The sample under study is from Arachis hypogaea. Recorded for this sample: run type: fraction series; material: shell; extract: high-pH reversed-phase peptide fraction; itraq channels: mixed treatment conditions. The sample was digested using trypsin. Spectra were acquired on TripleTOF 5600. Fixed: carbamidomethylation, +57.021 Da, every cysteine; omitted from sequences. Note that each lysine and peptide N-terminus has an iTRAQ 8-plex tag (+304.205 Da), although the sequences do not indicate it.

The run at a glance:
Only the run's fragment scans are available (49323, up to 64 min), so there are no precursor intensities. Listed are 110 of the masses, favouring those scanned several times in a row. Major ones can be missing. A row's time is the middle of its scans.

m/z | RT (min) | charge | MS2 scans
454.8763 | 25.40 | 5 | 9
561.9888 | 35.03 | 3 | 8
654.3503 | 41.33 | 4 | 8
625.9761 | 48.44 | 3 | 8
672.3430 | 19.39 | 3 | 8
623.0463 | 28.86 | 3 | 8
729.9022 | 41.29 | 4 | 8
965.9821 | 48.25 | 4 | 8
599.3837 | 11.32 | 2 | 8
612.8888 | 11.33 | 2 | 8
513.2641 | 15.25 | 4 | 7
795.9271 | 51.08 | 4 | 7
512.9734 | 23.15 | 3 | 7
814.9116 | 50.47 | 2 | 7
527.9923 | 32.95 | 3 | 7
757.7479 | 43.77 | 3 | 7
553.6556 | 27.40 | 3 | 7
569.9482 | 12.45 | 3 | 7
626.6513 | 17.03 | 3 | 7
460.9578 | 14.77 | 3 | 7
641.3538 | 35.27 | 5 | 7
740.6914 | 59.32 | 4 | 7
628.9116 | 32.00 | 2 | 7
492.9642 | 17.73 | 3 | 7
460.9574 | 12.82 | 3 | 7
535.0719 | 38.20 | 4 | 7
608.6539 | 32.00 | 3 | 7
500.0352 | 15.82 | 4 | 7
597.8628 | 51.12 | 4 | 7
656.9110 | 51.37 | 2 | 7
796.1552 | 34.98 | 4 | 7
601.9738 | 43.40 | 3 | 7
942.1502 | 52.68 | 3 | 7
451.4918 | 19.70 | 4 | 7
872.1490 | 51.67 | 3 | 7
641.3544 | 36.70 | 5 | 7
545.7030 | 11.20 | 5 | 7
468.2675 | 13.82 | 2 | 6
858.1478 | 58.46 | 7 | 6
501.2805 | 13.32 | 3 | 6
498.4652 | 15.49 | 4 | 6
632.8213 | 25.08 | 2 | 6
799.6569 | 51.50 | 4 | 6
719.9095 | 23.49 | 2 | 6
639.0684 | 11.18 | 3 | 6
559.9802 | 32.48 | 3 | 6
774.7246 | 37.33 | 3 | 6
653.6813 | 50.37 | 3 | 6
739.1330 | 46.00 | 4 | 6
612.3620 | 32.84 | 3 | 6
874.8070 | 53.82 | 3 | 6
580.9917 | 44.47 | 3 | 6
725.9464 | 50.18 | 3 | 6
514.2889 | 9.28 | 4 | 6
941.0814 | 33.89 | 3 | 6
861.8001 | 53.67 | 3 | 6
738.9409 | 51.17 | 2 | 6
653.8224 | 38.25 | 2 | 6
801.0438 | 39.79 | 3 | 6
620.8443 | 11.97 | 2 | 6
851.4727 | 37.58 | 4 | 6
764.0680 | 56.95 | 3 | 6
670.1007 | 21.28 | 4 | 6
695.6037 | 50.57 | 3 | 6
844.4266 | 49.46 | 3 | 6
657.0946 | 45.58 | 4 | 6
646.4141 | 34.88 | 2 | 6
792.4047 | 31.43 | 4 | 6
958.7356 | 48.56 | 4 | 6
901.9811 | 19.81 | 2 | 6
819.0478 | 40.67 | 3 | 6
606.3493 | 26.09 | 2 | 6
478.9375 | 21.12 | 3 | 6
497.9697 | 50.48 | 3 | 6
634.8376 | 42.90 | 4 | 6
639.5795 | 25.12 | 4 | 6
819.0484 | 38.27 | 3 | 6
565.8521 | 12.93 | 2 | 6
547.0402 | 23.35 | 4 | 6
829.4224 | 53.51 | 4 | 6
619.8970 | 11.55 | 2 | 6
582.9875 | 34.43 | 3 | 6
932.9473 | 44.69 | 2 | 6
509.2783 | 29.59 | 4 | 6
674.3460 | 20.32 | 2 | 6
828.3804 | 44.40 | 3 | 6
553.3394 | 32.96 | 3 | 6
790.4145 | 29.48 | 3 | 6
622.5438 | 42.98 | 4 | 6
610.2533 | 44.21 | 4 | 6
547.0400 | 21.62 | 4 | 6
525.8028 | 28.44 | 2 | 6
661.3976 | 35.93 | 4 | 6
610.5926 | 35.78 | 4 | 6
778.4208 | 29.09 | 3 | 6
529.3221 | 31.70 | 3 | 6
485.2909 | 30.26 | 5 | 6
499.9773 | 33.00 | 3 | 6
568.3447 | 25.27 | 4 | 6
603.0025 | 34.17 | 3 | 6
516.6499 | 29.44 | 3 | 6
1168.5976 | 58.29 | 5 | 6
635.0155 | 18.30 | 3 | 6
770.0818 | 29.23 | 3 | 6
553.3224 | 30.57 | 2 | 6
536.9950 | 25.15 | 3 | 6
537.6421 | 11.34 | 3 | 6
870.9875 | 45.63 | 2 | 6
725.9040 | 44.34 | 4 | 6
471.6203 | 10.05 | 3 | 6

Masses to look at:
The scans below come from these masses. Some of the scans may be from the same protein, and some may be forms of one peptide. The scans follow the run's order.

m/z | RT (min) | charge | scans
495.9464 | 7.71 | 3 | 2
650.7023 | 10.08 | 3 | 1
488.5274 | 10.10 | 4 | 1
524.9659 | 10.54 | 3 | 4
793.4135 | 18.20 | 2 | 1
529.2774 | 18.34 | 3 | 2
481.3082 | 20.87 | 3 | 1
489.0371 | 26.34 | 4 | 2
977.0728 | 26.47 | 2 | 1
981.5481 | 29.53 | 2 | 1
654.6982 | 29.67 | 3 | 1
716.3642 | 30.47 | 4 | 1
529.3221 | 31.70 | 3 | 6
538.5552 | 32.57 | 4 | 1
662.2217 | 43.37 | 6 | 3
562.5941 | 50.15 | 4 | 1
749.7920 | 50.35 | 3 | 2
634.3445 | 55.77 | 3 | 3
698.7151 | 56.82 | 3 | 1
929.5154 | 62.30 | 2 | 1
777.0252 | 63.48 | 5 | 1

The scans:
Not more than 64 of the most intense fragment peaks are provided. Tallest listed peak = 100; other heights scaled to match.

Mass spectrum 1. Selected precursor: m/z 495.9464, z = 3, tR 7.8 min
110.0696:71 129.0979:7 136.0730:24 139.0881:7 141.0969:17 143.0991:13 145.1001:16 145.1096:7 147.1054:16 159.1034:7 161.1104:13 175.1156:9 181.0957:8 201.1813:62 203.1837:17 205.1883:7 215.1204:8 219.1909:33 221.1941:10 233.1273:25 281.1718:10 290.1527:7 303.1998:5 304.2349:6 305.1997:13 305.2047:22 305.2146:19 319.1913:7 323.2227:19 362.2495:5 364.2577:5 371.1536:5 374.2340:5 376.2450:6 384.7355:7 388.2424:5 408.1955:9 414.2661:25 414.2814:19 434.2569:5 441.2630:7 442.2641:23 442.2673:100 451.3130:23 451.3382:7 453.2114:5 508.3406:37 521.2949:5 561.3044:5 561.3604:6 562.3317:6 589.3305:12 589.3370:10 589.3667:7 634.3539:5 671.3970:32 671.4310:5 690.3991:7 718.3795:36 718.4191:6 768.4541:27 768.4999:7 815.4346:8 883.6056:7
Proposed peptides:
* HFEPYGK (confidence 99%)
Interpreted peaks:
* 442.2673 = b1
* 110.0696 = H immonium
* 508.3406 = y2
* 718.3795 = b3
* 671.3970 = y3
* 768.4541 = y4
* 136.0730 = Y immonium
* 451.3130 = y1
* 414.2814 = a1
* 589.3370 = b2
* 815.4346 = b4
* 690.3991 = a3
* 384.7355 = y4++

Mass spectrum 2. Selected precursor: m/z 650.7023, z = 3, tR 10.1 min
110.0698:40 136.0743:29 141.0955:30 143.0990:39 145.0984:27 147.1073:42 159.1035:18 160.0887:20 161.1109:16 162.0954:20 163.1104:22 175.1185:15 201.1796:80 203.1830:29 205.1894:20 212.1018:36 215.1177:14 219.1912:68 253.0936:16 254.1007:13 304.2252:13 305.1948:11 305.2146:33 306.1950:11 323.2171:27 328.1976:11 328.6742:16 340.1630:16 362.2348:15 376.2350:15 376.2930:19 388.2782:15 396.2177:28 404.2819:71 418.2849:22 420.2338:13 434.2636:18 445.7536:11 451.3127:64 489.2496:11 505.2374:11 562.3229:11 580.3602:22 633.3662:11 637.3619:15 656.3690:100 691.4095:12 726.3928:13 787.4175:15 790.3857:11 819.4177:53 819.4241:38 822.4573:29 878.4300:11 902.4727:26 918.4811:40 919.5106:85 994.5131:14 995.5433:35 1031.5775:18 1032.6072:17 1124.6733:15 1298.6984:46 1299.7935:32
Proposed peptides:
* VHDYVIPNQEK (confidence 99%)
Interpreted peaks:
* 656.3690 = b3
* 919.5106 = y5
* 404.2819 = b1
* 451.3127 = y1
* 110.0698 = H immonium
* 918.4811 = b5
* 819.4241 = b4
* 136.0743 = Y immonium
* 822.4573 = y4
* 902.4727 = y5-NH3
* 580.3602 = y2
* 376.2930 = a1
* 1031.5775 = b6
* 1032.6072 = y6

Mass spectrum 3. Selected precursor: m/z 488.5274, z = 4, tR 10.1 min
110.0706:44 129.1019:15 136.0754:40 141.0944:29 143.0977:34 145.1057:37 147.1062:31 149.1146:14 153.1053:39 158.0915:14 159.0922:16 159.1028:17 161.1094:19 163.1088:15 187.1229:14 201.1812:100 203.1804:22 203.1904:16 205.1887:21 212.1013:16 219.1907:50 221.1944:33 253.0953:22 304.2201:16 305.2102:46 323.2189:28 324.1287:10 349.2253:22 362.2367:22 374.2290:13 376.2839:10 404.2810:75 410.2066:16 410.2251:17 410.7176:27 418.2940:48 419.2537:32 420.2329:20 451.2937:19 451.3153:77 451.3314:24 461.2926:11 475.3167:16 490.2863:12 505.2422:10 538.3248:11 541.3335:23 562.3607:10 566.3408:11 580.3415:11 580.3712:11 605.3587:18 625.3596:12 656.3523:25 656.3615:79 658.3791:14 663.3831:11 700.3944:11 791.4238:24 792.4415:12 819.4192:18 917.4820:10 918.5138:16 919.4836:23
Proposed peptides:
* VHDYVIPNQEK with an M+1 precursor (confidence 85%)
* VHDYVIPN(deam)QEK (confidence 10%)
Either deamidation, or the instrument picked a heavier isotope.
Interpreted peaks, assuming the first:
* 656.3615 = b3
* 451.3153 = y1
* 404.2810 = b1
* 305.2102 = intact tag
* 110.0706 = H immonium
* 136.0754 = Y immonium
* 541.3335 = b2
* 819.4192 = b4
* 410.2251 = b4++
* 918.5138 = b5
* 566.3408 = y7++
* 580.3712 = y2
* 376.2839 = a1
* 562.3607 = y2-H2O

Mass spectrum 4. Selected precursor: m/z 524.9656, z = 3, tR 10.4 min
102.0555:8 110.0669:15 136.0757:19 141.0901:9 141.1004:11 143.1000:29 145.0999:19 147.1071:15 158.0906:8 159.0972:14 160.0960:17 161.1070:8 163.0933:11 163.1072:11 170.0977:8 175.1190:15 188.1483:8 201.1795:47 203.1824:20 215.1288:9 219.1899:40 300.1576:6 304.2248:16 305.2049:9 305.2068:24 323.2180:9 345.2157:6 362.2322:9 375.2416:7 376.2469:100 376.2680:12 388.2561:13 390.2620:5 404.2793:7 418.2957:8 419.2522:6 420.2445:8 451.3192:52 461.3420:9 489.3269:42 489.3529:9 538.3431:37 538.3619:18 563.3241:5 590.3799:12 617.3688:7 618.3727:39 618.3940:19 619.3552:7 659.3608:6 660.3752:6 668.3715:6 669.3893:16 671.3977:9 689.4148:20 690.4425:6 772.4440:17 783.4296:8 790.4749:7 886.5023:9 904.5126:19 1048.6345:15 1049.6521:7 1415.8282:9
Proposed peptides:
* ALEATNMSK (confidence 99%)
Interpreted peaks:
* 376.2469 = b1
* 451.3192 = y1
* 489.3269 = b2
* 618.3727 = b3
* 538.3431 = y2
* 689.4148 = b4
* 904.5126 = b6
* 772.4440 = b5-H2O
* 669.3893 = y3
* 590.3799 = a3
* 461.3420 = a2
* 671.3977 = b4-H2O
* 886.5023 = b6-H2O
* 102.0555 = E immonium
* 783.4296 = y4
* 790.4749 = b5

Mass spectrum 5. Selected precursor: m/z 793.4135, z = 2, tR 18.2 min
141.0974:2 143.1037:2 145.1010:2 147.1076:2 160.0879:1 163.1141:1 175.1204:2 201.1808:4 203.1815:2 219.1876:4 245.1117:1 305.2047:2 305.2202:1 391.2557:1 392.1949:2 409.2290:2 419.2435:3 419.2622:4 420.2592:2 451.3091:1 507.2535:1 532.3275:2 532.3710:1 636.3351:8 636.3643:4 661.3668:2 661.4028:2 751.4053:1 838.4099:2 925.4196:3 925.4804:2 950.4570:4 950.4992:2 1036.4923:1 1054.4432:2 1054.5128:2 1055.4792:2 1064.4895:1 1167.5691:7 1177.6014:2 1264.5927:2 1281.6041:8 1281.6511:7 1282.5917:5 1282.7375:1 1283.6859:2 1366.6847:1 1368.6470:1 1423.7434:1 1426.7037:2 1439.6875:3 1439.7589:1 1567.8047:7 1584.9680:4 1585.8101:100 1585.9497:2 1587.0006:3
Proposed peptides:
* NIESSDLNFSR (confidence 90%)
Interpreted peaks:
* 1585.8101 = precursor
* 636.3351 = y5
* 1167.5691 = y10
* 419.2622 = b1
* 950.4570 = b6
* 925.4196 = y8
* 838.4099 = y7
* 175.1204 = y1
* 1177.6014 = b8
* 392.1949 = y3-NH3
* 391.2557 = a1

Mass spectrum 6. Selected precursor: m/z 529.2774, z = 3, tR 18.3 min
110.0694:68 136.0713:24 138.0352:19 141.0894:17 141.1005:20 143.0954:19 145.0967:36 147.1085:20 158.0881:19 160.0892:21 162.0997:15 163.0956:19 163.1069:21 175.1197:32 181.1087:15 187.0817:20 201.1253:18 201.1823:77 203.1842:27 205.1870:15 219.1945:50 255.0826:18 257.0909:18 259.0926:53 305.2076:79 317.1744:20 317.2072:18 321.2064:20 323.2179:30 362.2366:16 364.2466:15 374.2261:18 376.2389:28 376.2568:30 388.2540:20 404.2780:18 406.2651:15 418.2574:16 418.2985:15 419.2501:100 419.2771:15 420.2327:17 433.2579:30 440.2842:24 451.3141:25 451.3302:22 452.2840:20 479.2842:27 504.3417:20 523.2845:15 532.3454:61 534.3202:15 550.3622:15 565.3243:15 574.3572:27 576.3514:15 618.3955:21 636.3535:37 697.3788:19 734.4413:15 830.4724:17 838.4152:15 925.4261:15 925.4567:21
The same neutral mass as scan 5, in a different charge state and at about the same time. The peaks in common include scan 5's y1, y7 and y8.
Proposed peptides:
* NIESSDLNFSR (confidence 98%)
Interpreted peaks:
* 419.2501 = b1
* 532.3454 = b2
* 636.3535 = y5
* 175.1197 = y1
* 504.3417 = a2
* 523.2845 = precursor-H2O+++
* 925.4261 = y8
* 838.4152 = y7

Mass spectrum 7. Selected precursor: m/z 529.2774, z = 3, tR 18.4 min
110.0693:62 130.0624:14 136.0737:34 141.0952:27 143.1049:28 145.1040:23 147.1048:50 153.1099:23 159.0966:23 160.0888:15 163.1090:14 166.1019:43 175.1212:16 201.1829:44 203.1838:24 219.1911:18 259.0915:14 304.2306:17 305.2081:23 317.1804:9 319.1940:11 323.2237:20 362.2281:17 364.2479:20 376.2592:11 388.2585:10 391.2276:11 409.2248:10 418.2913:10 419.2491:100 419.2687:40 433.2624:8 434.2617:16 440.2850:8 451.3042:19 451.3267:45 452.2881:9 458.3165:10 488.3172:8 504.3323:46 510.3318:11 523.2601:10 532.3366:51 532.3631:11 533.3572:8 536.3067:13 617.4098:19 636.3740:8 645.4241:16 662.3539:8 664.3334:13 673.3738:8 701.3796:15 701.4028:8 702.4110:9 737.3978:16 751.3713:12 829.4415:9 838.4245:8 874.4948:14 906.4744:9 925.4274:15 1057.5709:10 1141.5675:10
Same precursor as scan 6 and at about the same time. Shared peaks include scan 6's b1, b2, y1 and y8.
Proposed peptides:
* NIESSDLNFSR (confidence 99%)
Interpreted peaks:
* 419.2491 = b1
* 532.3366 = b2
* 175.1212 = y1
* 925.4274 = y8
* 751.3713 = y6
* 523.2601 = y4
* 409.2248 = y3

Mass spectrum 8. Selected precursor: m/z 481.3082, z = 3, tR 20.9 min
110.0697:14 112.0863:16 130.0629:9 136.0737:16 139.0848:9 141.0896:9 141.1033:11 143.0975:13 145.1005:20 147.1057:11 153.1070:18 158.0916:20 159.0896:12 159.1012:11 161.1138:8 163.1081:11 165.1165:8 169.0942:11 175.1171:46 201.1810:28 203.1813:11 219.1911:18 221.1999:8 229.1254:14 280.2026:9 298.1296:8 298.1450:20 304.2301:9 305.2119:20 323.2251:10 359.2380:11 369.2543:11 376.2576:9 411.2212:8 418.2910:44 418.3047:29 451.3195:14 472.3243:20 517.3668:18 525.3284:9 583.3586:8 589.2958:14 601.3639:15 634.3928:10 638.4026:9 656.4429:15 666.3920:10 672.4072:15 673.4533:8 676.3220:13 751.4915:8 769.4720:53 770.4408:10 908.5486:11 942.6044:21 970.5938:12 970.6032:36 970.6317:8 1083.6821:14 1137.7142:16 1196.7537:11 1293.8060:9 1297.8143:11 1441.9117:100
Proposed peptides:
* LVRPAEILAR (confidence 99%)
Interpreted peaks:
* 1441.9117 = precursor
* 769.4720 = y7
* 175.1171 = y1
* 418.2910 = b1
* 970.6032 = b6
* 942.6044 = a6
* 305.2119 = intact tag
* 472.3243 = y4
* 158.0916 = y1-NH3
* 517.3668 = b2
* 112.0863 = R-NH3 immonium
* 601.3639 = y5
* 672.4072 = y6
* 656.4429 = b3-NH3
* 1083.6821 = b7
* 229.1254 = y2-NH3
* 908.5486 = y8-NH3
* 1196.7537 = b8
* 359.2380 = y3
* 411.2212 = PAEI internal
* 673.4533 = b3
* 583.3586 = y5-H2O

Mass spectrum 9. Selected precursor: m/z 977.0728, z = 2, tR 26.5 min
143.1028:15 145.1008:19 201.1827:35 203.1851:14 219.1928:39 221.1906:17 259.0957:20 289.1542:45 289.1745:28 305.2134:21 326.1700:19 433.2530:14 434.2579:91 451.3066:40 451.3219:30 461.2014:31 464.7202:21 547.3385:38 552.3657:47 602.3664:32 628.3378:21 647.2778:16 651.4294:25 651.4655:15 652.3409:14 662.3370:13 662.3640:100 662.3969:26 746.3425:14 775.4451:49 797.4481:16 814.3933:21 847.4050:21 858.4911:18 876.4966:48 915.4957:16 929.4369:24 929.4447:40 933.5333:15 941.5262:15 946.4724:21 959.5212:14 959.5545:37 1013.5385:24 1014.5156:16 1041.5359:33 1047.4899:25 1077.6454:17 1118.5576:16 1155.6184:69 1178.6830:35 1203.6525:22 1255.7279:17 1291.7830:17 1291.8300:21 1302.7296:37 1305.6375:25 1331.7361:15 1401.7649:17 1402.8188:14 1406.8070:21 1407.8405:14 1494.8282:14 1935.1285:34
Proposed peptides:
* ELDLTTPEVVTK (confidence 99%)
Interpreted peaks:
* 662.3640 = b3
* 434.2579 = b1
* 775.4451 = b4
* 876.4966 = b5
* 552.3657 = y2
* 547.3385 = b2
* 1302.7296 = b9
* 959.5545 = y6-NH3
* 1178.6830 = y8
* 451.3219 = y1
* 651.4294 = y3
* 1203.6525 = b8
* 305.2134 = intact tag
* 1406.8070 = y10
* 326.1700 = PEV internal
* 858.4911 = b5-H2O
* 1077.6454 = y7
* 1291.7830 = y9
* 1401.7649 = b10
* 959.5212 = b6-H2O

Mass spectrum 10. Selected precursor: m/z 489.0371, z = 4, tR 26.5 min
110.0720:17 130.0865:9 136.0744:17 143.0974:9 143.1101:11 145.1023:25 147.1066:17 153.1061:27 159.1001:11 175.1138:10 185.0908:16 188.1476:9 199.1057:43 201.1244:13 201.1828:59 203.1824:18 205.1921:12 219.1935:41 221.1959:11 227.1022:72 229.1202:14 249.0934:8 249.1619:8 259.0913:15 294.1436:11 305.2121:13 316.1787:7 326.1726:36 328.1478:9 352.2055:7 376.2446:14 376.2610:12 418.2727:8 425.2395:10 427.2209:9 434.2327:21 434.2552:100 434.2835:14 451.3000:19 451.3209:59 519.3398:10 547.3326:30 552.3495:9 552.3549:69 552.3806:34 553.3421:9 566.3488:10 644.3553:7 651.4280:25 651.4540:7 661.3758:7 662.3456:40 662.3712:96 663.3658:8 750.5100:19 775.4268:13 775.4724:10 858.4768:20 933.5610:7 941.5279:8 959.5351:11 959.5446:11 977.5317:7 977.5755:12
Same neutral mass as scan 9, at another charge and at about the same time. The peaks in common include that scan's b1, b2, b3, y1, y2 and y3.
Proposed peptides:
* ELDLTTPEVVTK (confidence 99%)
Interpreted peaks:
* 434.2552 = b1
* 662.3712 = b3
* 552.3549 = y2
* 451.3209 = y1
* 547.3326 = b2
* 651.4280 = y3
* 858.4768 = b5-H2O
* 750.5100 = y4
* 434.2835 = y1-NH3
* 305.2121 = intact tag
* 959.5351 = b6-H2O
* 519.3398 = a2
* 425.2395 = PEVV internal
* 328.1478 = TPE internal
* 977.5317 = b6
* 644.3553 = b3-H2O

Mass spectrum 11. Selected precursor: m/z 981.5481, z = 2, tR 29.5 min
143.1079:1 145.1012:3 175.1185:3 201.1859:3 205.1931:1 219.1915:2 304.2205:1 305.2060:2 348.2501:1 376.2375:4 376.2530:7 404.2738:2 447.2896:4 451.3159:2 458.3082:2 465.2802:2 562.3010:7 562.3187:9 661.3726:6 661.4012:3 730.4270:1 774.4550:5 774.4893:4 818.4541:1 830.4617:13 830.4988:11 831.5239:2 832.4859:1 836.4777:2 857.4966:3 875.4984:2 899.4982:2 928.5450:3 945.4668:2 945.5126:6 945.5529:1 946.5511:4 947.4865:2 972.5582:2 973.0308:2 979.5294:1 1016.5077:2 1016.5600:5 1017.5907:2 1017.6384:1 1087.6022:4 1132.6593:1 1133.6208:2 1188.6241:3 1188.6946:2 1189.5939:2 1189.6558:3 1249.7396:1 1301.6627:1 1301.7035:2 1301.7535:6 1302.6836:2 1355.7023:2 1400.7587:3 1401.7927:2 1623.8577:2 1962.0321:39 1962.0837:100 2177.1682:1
Proposed peptides:
* AADVITAAN(deam)TAAEVALR (confidence 99%)
Interpreted peaks:
* 1962.0837 = precursor
* 830.4617 = y8
* 562.3187 = b3
* 376.2530 = b1
* 945.5126 = y9
* 661.3726 = b4
* 774.4550 = b5
* 946.5511 = b7
* 447.2896 = b2
* 1188.6241 = y12
* 928.5450 = b7-H2O
* 857.4966 = b6-H2O
* 175.1185 = y1
* 1400.7587 = y14
* 972.5582 = precursor-H2O++
* 458.3082 = y4
* 875.4984 = b6
* 1017.5907 = b8
* 973.0308 = precursor-NH3++
* 1301.7035 = y13
* 348.2501 = a1

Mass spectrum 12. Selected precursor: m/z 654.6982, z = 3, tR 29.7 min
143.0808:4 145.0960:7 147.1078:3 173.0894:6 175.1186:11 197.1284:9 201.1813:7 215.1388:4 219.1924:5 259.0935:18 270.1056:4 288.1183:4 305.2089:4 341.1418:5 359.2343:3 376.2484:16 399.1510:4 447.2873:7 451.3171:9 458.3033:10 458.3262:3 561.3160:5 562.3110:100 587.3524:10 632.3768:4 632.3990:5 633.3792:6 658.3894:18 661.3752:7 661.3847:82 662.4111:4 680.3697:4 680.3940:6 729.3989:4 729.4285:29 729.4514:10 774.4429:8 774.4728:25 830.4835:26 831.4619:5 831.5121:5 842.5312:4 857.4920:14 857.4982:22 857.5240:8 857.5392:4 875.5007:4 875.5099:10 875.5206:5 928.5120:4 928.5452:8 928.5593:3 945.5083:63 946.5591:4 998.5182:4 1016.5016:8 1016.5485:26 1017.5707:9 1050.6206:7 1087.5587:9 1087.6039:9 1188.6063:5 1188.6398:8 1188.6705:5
Same neutral mass as scan 11, in a different charge state and at about the same time. Shared peaks include that scan's b5, b6, b7, b8, y1, y4, y9 and y12.
Proposed peptides:
* AADVITAAN(deam)TAAEVALR (confidence 98%)
Interpreted peaks:
* 562.3110 = b3
* 661.3847 = b4
* 945.5083 = y9
* 729.4285 = y7
* 830.4835 = y8
* 1016.5485 = y10
* 774.4728 = b5
* 857.4982 = b6-H2O
* 658.3894 = y6
* 376.2484 = b1
* 175.1186 = y1
* 875.5099 = b6
* 458.3033 = y4
* 587.3524 = y5
* 197.1284 = IT-H2O internal
* 1017.5707 = b8
* 1087.5587 = y11
* 928.5452 = b7-H2O
* 447.2873 = b2
* 1188.6063 = y12
* 288.1183 = AN(deam)T internal
* 946.5591 = b7
* 998.5182 = y10-H2O
* 215.1388 = IT internal
* 143.0808 = AA internal
* 359.2343 = y3

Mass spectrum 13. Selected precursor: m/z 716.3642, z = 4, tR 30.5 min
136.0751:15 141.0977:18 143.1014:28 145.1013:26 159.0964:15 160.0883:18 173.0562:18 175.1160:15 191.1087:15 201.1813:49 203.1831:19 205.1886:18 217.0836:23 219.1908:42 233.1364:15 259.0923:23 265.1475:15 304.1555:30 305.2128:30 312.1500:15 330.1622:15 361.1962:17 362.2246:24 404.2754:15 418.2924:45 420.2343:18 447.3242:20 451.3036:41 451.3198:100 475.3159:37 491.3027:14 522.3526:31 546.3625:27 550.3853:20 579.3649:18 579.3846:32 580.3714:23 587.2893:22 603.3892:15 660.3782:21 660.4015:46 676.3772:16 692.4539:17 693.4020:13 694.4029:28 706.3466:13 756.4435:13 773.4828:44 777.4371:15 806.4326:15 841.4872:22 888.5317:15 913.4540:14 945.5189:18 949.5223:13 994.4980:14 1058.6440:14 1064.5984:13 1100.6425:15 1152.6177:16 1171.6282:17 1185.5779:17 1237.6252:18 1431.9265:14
Proposed peptides:
* GLAGGLN(deam)GLNSSAM(ox)IDGGDFDGAK (confidence 75%)
* GLAGGLNGLN(deam)SSAM(ox)IDGGDFDGAK (confidence 5%)
Localization is not certain.
Interpreted peaks, assuming the first:
* 451.3198 = y1
* 660.4015 = b5
* 773.4828 = b6
* 475.3159 = b2
* 579.3846 = y3
* 522.3526 = y2
* 305.2128 = intact tag
* 694.4029 = y4
* 546.3625 = b3
* 841.4872 = y5
* 447.3242 = a2
* 945.5189 = b8
* 1185.5779 = y9

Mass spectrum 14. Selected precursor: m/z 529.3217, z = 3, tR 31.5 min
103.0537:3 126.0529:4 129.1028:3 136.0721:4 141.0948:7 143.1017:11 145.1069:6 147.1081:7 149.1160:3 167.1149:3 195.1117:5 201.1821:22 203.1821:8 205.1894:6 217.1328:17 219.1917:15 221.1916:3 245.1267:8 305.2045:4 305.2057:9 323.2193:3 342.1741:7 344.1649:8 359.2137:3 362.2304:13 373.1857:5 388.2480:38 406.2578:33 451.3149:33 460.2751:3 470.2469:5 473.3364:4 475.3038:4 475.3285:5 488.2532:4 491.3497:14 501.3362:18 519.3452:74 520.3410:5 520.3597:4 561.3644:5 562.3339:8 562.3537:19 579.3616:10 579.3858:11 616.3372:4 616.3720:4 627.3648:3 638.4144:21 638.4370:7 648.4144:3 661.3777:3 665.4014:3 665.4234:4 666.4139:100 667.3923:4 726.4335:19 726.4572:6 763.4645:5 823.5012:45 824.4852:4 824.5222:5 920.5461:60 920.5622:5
Proposed peptides:
* TLFPPFQK (confidence 99%)
Interpreted peaks:
* 666.4139 = b3
* 519.3452 = b2
* 920.5461 = y5
* 823.5012 = y4
* 406.2578 = b1
* 451.3149 = y1
* 638.4144 = a3
* 726.4335 = y3
* 562.3537 = y2-NH3
* 501.3362 = b2-H2O
* 217.1328 = FP-CO internal
* 491.3497 = a2
* 579.3858 = y2
* 245.1267 = FP internal
* 763.4645 = b4
* 561.3644 = y2-H2O
* 195.1117 = PP internal
* 373.1857 = PFQ internal
* 648.4144 = b3-H2O

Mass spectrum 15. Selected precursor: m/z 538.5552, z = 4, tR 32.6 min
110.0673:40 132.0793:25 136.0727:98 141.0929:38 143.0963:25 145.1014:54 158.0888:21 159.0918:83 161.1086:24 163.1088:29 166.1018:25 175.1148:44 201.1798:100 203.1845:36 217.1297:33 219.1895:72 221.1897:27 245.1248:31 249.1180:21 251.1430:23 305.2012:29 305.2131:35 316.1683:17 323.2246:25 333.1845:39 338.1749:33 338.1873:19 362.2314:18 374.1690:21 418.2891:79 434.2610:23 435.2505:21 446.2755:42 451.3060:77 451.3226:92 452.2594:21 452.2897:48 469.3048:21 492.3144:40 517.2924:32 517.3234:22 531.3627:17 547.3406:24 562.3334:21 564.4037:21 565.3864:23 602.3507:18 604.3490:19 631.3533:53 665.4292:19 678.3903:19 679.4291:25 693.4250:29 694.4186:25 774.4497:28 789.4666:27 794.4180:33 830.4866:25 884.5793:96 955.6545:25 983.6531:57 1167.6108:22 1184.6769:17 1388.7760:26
Proposed peptides:
* FKVPFEYNAIASR with an M+1 precursor (confidence 99%)
Interpreted peaks:
* 884.5793 = b2
* 983.6531 = b3
* 631.3533 = y6
* 452.2897 = b1
* 446.2755 = y4
* 333.1845 = y3
* 305.2131 = intact tag
* 794.4180 = y7
* 245.1248 = y2-NH3
* 955.6545 = a3

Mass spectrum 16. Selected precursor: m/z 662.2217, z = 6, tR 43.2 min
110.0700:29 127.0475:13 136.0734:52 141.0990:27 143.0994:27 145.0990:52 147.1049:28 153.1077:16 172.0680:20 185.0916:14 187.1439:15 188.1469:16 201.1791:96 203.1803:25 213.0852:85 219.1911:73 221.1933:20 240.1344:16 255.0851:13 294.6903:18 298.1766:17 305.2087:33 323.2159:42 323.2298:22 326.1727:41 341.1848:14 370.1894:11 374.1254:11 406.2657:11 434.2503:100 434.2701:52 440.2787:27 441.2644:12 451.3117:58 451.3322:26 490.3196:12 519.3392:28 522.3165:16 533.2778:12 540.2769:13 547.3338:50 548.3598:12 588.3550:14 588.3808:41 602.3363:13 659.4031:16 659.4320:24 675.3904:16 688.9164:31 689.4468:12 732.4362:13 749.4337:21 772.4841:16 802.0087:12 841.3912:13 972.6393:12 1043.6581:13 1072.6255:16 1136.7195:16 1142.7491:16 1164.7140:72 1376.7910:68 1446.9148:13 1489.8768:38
Proposed peptides: no confident match

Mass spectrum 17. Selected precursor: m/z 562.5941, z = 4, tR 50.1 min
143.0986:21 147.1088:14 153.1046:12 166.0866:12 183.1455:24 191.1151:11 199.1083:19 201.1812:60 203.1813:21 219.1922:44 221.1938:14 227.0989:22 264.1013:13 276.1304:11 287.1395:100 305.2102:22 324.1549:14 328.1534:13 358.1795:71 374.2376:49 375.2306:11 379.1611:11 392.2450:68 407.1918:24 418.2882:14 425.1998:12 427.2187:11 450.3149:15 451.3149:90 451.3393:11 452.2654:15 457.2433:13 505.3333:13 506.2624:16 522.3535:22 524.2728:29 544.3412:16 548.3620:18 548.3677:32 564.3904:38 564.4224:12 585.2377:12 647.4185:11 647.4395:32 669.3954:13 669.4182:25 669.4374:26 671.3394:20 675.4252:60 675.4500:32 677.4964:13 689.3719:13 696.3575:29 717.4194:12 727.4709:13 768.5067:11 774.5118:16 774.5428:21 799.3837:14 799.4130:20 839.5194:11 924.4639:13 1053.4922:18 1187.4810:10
Proposed peptides:
* LSGLPPETVFQPLLK (confidence 90%)
Interpreted peaks:
* 451.3149 = y1
* 675.4252 = b4
* 647.4395 = a4
* 774.5428 = y4
* 544.3412 = b3-H2O
* 677.4964 = y3
* 505.3333 = b2

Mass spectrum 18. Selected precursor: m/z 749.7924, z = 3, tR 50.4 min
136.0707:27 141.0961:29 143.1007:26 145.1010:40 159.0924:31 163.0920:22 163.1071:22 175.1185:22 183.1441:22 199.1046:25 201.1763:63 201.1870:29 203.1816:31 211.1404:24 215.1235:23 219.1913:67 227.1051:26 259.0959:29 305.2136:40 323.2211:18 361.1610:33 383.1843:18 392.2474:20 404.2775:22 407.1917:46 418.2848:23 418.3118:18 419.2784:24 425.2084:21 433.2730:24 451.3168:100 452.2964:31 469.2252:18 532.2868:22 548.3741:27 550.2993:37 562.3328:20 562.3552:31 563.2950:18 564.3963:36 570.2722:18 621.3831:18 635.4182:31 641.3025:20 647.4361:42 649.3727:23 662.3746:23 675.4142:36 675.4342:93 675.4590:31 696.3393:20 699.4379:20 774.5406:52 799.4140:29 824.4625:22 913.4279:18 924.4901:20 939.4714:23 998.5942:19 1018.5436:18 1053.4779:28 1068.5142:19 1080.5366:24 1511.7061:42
The same neutral mass as scan 17, in a different charge state and at about the same time. Shared peaks include that scan's b4, y1 and y4.
Proposed peptides:
* LSGLPPETVFQPLLK (confidence 90%)
Interpreted peaks:
* 451.3168 = y1
* 675.4342 = b4
* 774.5406 = y4
* 647.4361 = a4
* 305.2136 = intact tag
* 564.3963 = y2
* 562.3552 = b3
* 998.5942 = b7
Apparently also in the isolation window: STGVDGSGDVEANLATMYR/3 at m/z 749.71, with y1 175.1185, y3 469.2252, y4 570.2722, y8 939.4714, y9 1068.5142

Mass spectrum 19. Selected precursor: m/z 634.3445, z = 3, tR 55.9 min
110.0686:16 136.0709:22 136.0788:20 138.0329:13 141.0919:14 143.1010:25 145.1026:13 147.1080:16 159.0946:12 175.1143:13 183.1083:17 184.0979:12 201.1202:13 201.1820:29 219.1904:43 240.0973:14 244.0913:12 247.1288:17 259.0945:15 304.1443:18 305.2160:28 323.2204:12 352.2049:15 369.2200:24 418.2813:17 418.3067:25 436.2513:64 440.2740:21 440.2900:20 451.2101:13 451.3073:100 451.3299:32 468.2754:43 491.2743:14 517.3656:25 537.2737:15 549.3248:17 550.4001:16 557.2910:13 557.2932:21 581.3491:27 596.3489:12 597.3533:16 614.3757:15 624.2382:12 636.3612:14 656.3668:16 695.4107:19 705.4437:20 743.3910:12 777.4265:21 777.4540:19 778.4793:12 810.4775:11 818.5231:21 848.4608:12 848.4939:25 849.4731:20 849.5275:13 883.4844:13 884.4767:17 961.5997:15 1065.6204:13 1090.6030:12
Proposed peptides: not identified

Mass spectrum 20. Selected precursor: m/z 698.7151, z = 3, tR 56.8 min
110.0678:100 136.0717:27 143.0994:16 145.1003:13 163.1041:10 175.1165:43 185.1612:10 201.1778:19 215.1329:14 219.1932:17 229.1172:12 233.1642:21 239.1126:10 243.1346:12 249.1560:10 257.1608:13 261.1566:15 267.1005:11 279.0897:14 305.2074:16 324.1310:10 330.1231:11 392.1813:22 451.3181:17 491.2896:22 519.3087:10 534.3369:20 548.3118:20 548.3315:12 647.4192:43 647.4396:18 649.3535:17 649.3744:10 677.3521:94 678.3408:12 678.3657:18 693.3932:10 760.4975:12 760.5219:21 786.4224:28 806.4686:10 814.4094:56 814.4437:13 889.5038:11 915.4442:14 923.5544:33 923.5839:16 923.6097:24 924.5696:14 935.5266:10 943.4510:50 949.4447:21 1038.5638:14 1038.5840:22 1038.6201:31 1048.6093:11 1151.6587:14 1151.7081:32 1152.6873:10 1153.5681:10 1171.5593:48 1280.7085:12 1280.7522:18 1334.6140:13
Proposed peptides:
* WGEHELDYLLFIVR (confidence 99%)
Interpreted peaks:
* 110.0678 = H immonium
* 677.3521 = b3
* 814.4094 = b4
* 943.4510 = b5
* 1171.5593 = b7
* 175.1165 = y1
* 647.4192 = y5
* 1038.5840 = y8
* 392.1813 = LDY internal
* 491.2896 = b1
* 534.3369 = y4
* 548.3118 = b2
* 649.3535 = a3
* 923.5839 = y7
* 1151.6587 = y9
* 257.1608 = y2-NH3
* 1334.6140 = b8
* 760.4975 = y6
* 1280.7085 = y10
* 1153.5681 = b7-H2O

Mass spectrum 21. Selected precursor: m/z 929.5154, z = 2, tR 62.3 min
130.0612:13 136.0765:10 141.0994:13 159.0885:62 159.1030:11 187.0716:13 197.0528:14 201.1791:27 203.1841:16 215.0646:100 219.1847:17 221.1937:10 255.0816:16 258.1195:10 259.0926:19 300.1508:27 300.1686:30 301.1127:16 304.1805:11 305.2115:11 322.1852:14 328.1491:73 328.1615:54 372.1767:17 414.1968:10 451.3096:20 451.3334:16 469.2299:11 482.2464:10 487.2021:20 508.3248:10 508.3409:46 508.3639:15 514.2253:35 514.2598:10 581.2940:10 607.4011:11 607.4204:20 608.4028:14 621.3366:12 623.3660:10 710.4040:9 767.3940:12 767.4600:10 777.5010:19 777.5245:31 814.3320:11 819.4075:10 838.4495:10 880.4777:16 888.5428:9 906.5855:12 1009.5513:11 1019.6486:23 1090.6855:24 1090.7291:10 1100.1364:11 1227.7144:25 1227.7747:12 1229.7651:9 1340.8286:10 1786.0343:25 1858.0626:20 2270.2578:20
Proposed peptides: none found

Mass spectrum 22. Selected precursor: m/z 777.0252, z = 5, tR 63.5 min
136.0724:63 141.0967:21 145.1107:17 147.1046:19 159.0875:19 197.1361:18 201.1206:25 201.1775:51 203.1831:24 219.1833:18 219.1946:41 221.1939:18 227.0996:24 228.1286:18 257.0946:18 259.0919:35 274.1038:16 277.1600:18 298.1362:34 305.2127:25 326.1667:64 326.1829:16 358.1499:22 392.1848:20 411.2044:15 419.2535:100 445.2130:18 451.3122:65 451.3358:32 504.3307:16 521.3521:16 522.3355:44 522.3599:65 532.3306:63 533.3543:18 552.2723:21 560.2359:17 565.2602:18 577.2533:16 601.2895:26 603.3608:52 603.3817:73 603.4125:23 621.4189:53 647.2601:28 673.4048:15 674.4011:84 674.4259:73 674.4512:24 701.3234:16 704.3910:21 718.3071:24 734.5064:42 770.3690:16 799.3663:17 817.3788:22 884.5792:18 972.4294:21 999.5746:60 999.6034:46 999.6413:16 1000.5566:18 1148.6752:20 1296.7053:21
Proposed peptides:
* NIAAPLDPEAFSDAVVQIYLDNAGDLELVAK with an M+1 precursor (confidence 75%)
* NIAAPLDPEAFSDAVVQIYLDN(deam)AGDLELVAK (confidence 10%)
Either deamidation, or the instrument picked a heavier isotope.
Interpreted peaks, assuming the first:
* 419.2535 = b1
* 603.3817 = b3
* 674.4259 = b4
* 451.3122 = y1
* 522.3599 = y2
* 532.3306 = b2
* 999.5746 = b7
* 621.4189 = y3
* 734.5064 = y4
* 298.1362 = PEA internal
* 647.2601 = PEAFSD internal
* 305.2127 = intact tag
* 603.4125 = y3-H2O
* 1296.7053 = b10
* 1148.6752 = y8
* 274.1038 = SDA internal

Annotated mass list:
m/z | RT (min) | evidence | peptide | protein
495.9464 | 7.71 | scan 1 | HFEPYGK | RRM domain-containing protein (A0A445BFZ2)
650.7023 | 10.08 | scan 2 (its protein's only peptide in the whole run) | VHDYVIPNQEK | Uncharacterized protein (A0A444YWX9) (rests on one peptide)
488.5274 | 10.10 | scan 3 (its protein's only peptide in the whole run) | VHDYVIPNQEK with an M+1 precursor | Uncharacterized protein (A0A444YWX9) (rests on one peptide)
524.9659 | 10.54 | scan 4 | ALEATNMSK | RRM domain-containing protein (A0A445BFZ2)
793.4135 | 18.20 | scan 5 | NIESSDLNFSR | 5-amino-6-(5-phosphoribosylamino)uracil reductase (A0A445DCR2)
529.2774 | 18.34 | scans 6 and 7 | NIESSDLNFSR | 5-amino-6-(5-phosphoribosylamino)uracil reductase (A0A445DCR2)
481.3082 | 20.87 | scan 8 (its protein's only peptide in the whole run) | LVRPAEILAR | Glutathione hydrolase (A0A445B8M8) (rests on one peptide)
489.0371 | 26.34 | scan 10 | ELDLTTPEVVTK | a variant or close relative of ERBB-3 BINDING PROTEIN 1 (A0A444ZJQ9)
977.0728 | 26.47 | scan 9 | ELDLTTPEVVTK | a variant or close relative of ERBB-3 BINDING PROTEIN 1 (A0A444ZJQ9)
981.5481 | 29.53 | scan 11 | AADVITAAN(deam)TAAEVALR | ERBB-3 BINDING PROTEIN 1 (A0A444ZJQ9)
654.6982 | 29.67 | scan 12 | AADVITAAN(deam)TAAEVALR | ERBB-3 BINDING PROTEIN 1 (A0A444ZJQ9)
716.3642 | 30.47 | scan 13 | GLAGGLN(deam)GLNSSAM(ox)IDGGDFDGAK (site uncertain) | NADPH-protochlorophyllide oxidoreductase (A0A445BZ81)
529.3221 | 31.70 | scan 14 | TLFPPFQK | NADPH-protochlorophyllide oxidoreductase (A0A445BZ81)
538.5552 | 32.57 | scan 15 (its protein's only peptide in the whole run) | FKVPFEYNAIASR with an M+1 precursor | Scarecrow-like protein 14 (A0A445E4F5) (rests on one peptide)
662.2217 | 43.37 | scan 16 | unknown | -
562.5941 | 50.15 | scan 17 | LSGLPPETVFQPLLK | 5-amino-6-(5-phosphoribosylamino)uracil reductase (A0A445DCR2)
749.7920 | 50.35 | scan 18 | LSGLPPETVFQPLLK | 5-amino-6-(5-phosphoribosylamino)uracil reductase (A0A445DCR2)
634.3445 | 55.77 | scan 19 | unknown | -
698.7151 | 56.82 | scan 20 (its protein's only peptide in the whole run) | WGEHELDYLLFIVR | isopentenyl-diphosphate Delta-isomerase (A0A444ZR15) (rests on one peptide)
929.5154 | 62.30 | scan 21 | unknown | -
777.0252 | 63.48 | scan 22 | NIAAPLDPEAFSDAVVQIYLDNAGDLELVAK with an M+1 precursor (uncertain) | a variant or close relative of 5-amino-6-(5-phosphoribosylamino)uracil reductase (A0A445DCR2)

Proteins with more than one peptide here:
- Scans 1 and 4: 2 peptides of RRM domain-containing protein (Ahy_A09g042456, A0A445BFZ2). These scans cover residues 167-173 and 197-205 of its 424 residues.
- Scans 5, 6, 7, 17, 18 and 22: 3 peptides of 5-amino-6-(5-phosphoribosylamino)uracil reductase (Ahy_A04g018028, A0A445DCR2) or of its close relatives.
- Scans 9, 10, 11 and 12: 2 peptides of ERBB-3 BINDING PROTEIN 1 (Ahy_B04g071034, A0A444ZJQ9) or of its close relatives.
- Scans 13 and 14: 2 peptides of NADPH-protochlorophyllide oxidoreductase (Ahy_A08g040226, A0A445BZ81). These scans cover residues 249-272 and 323-330 of its 399 residues.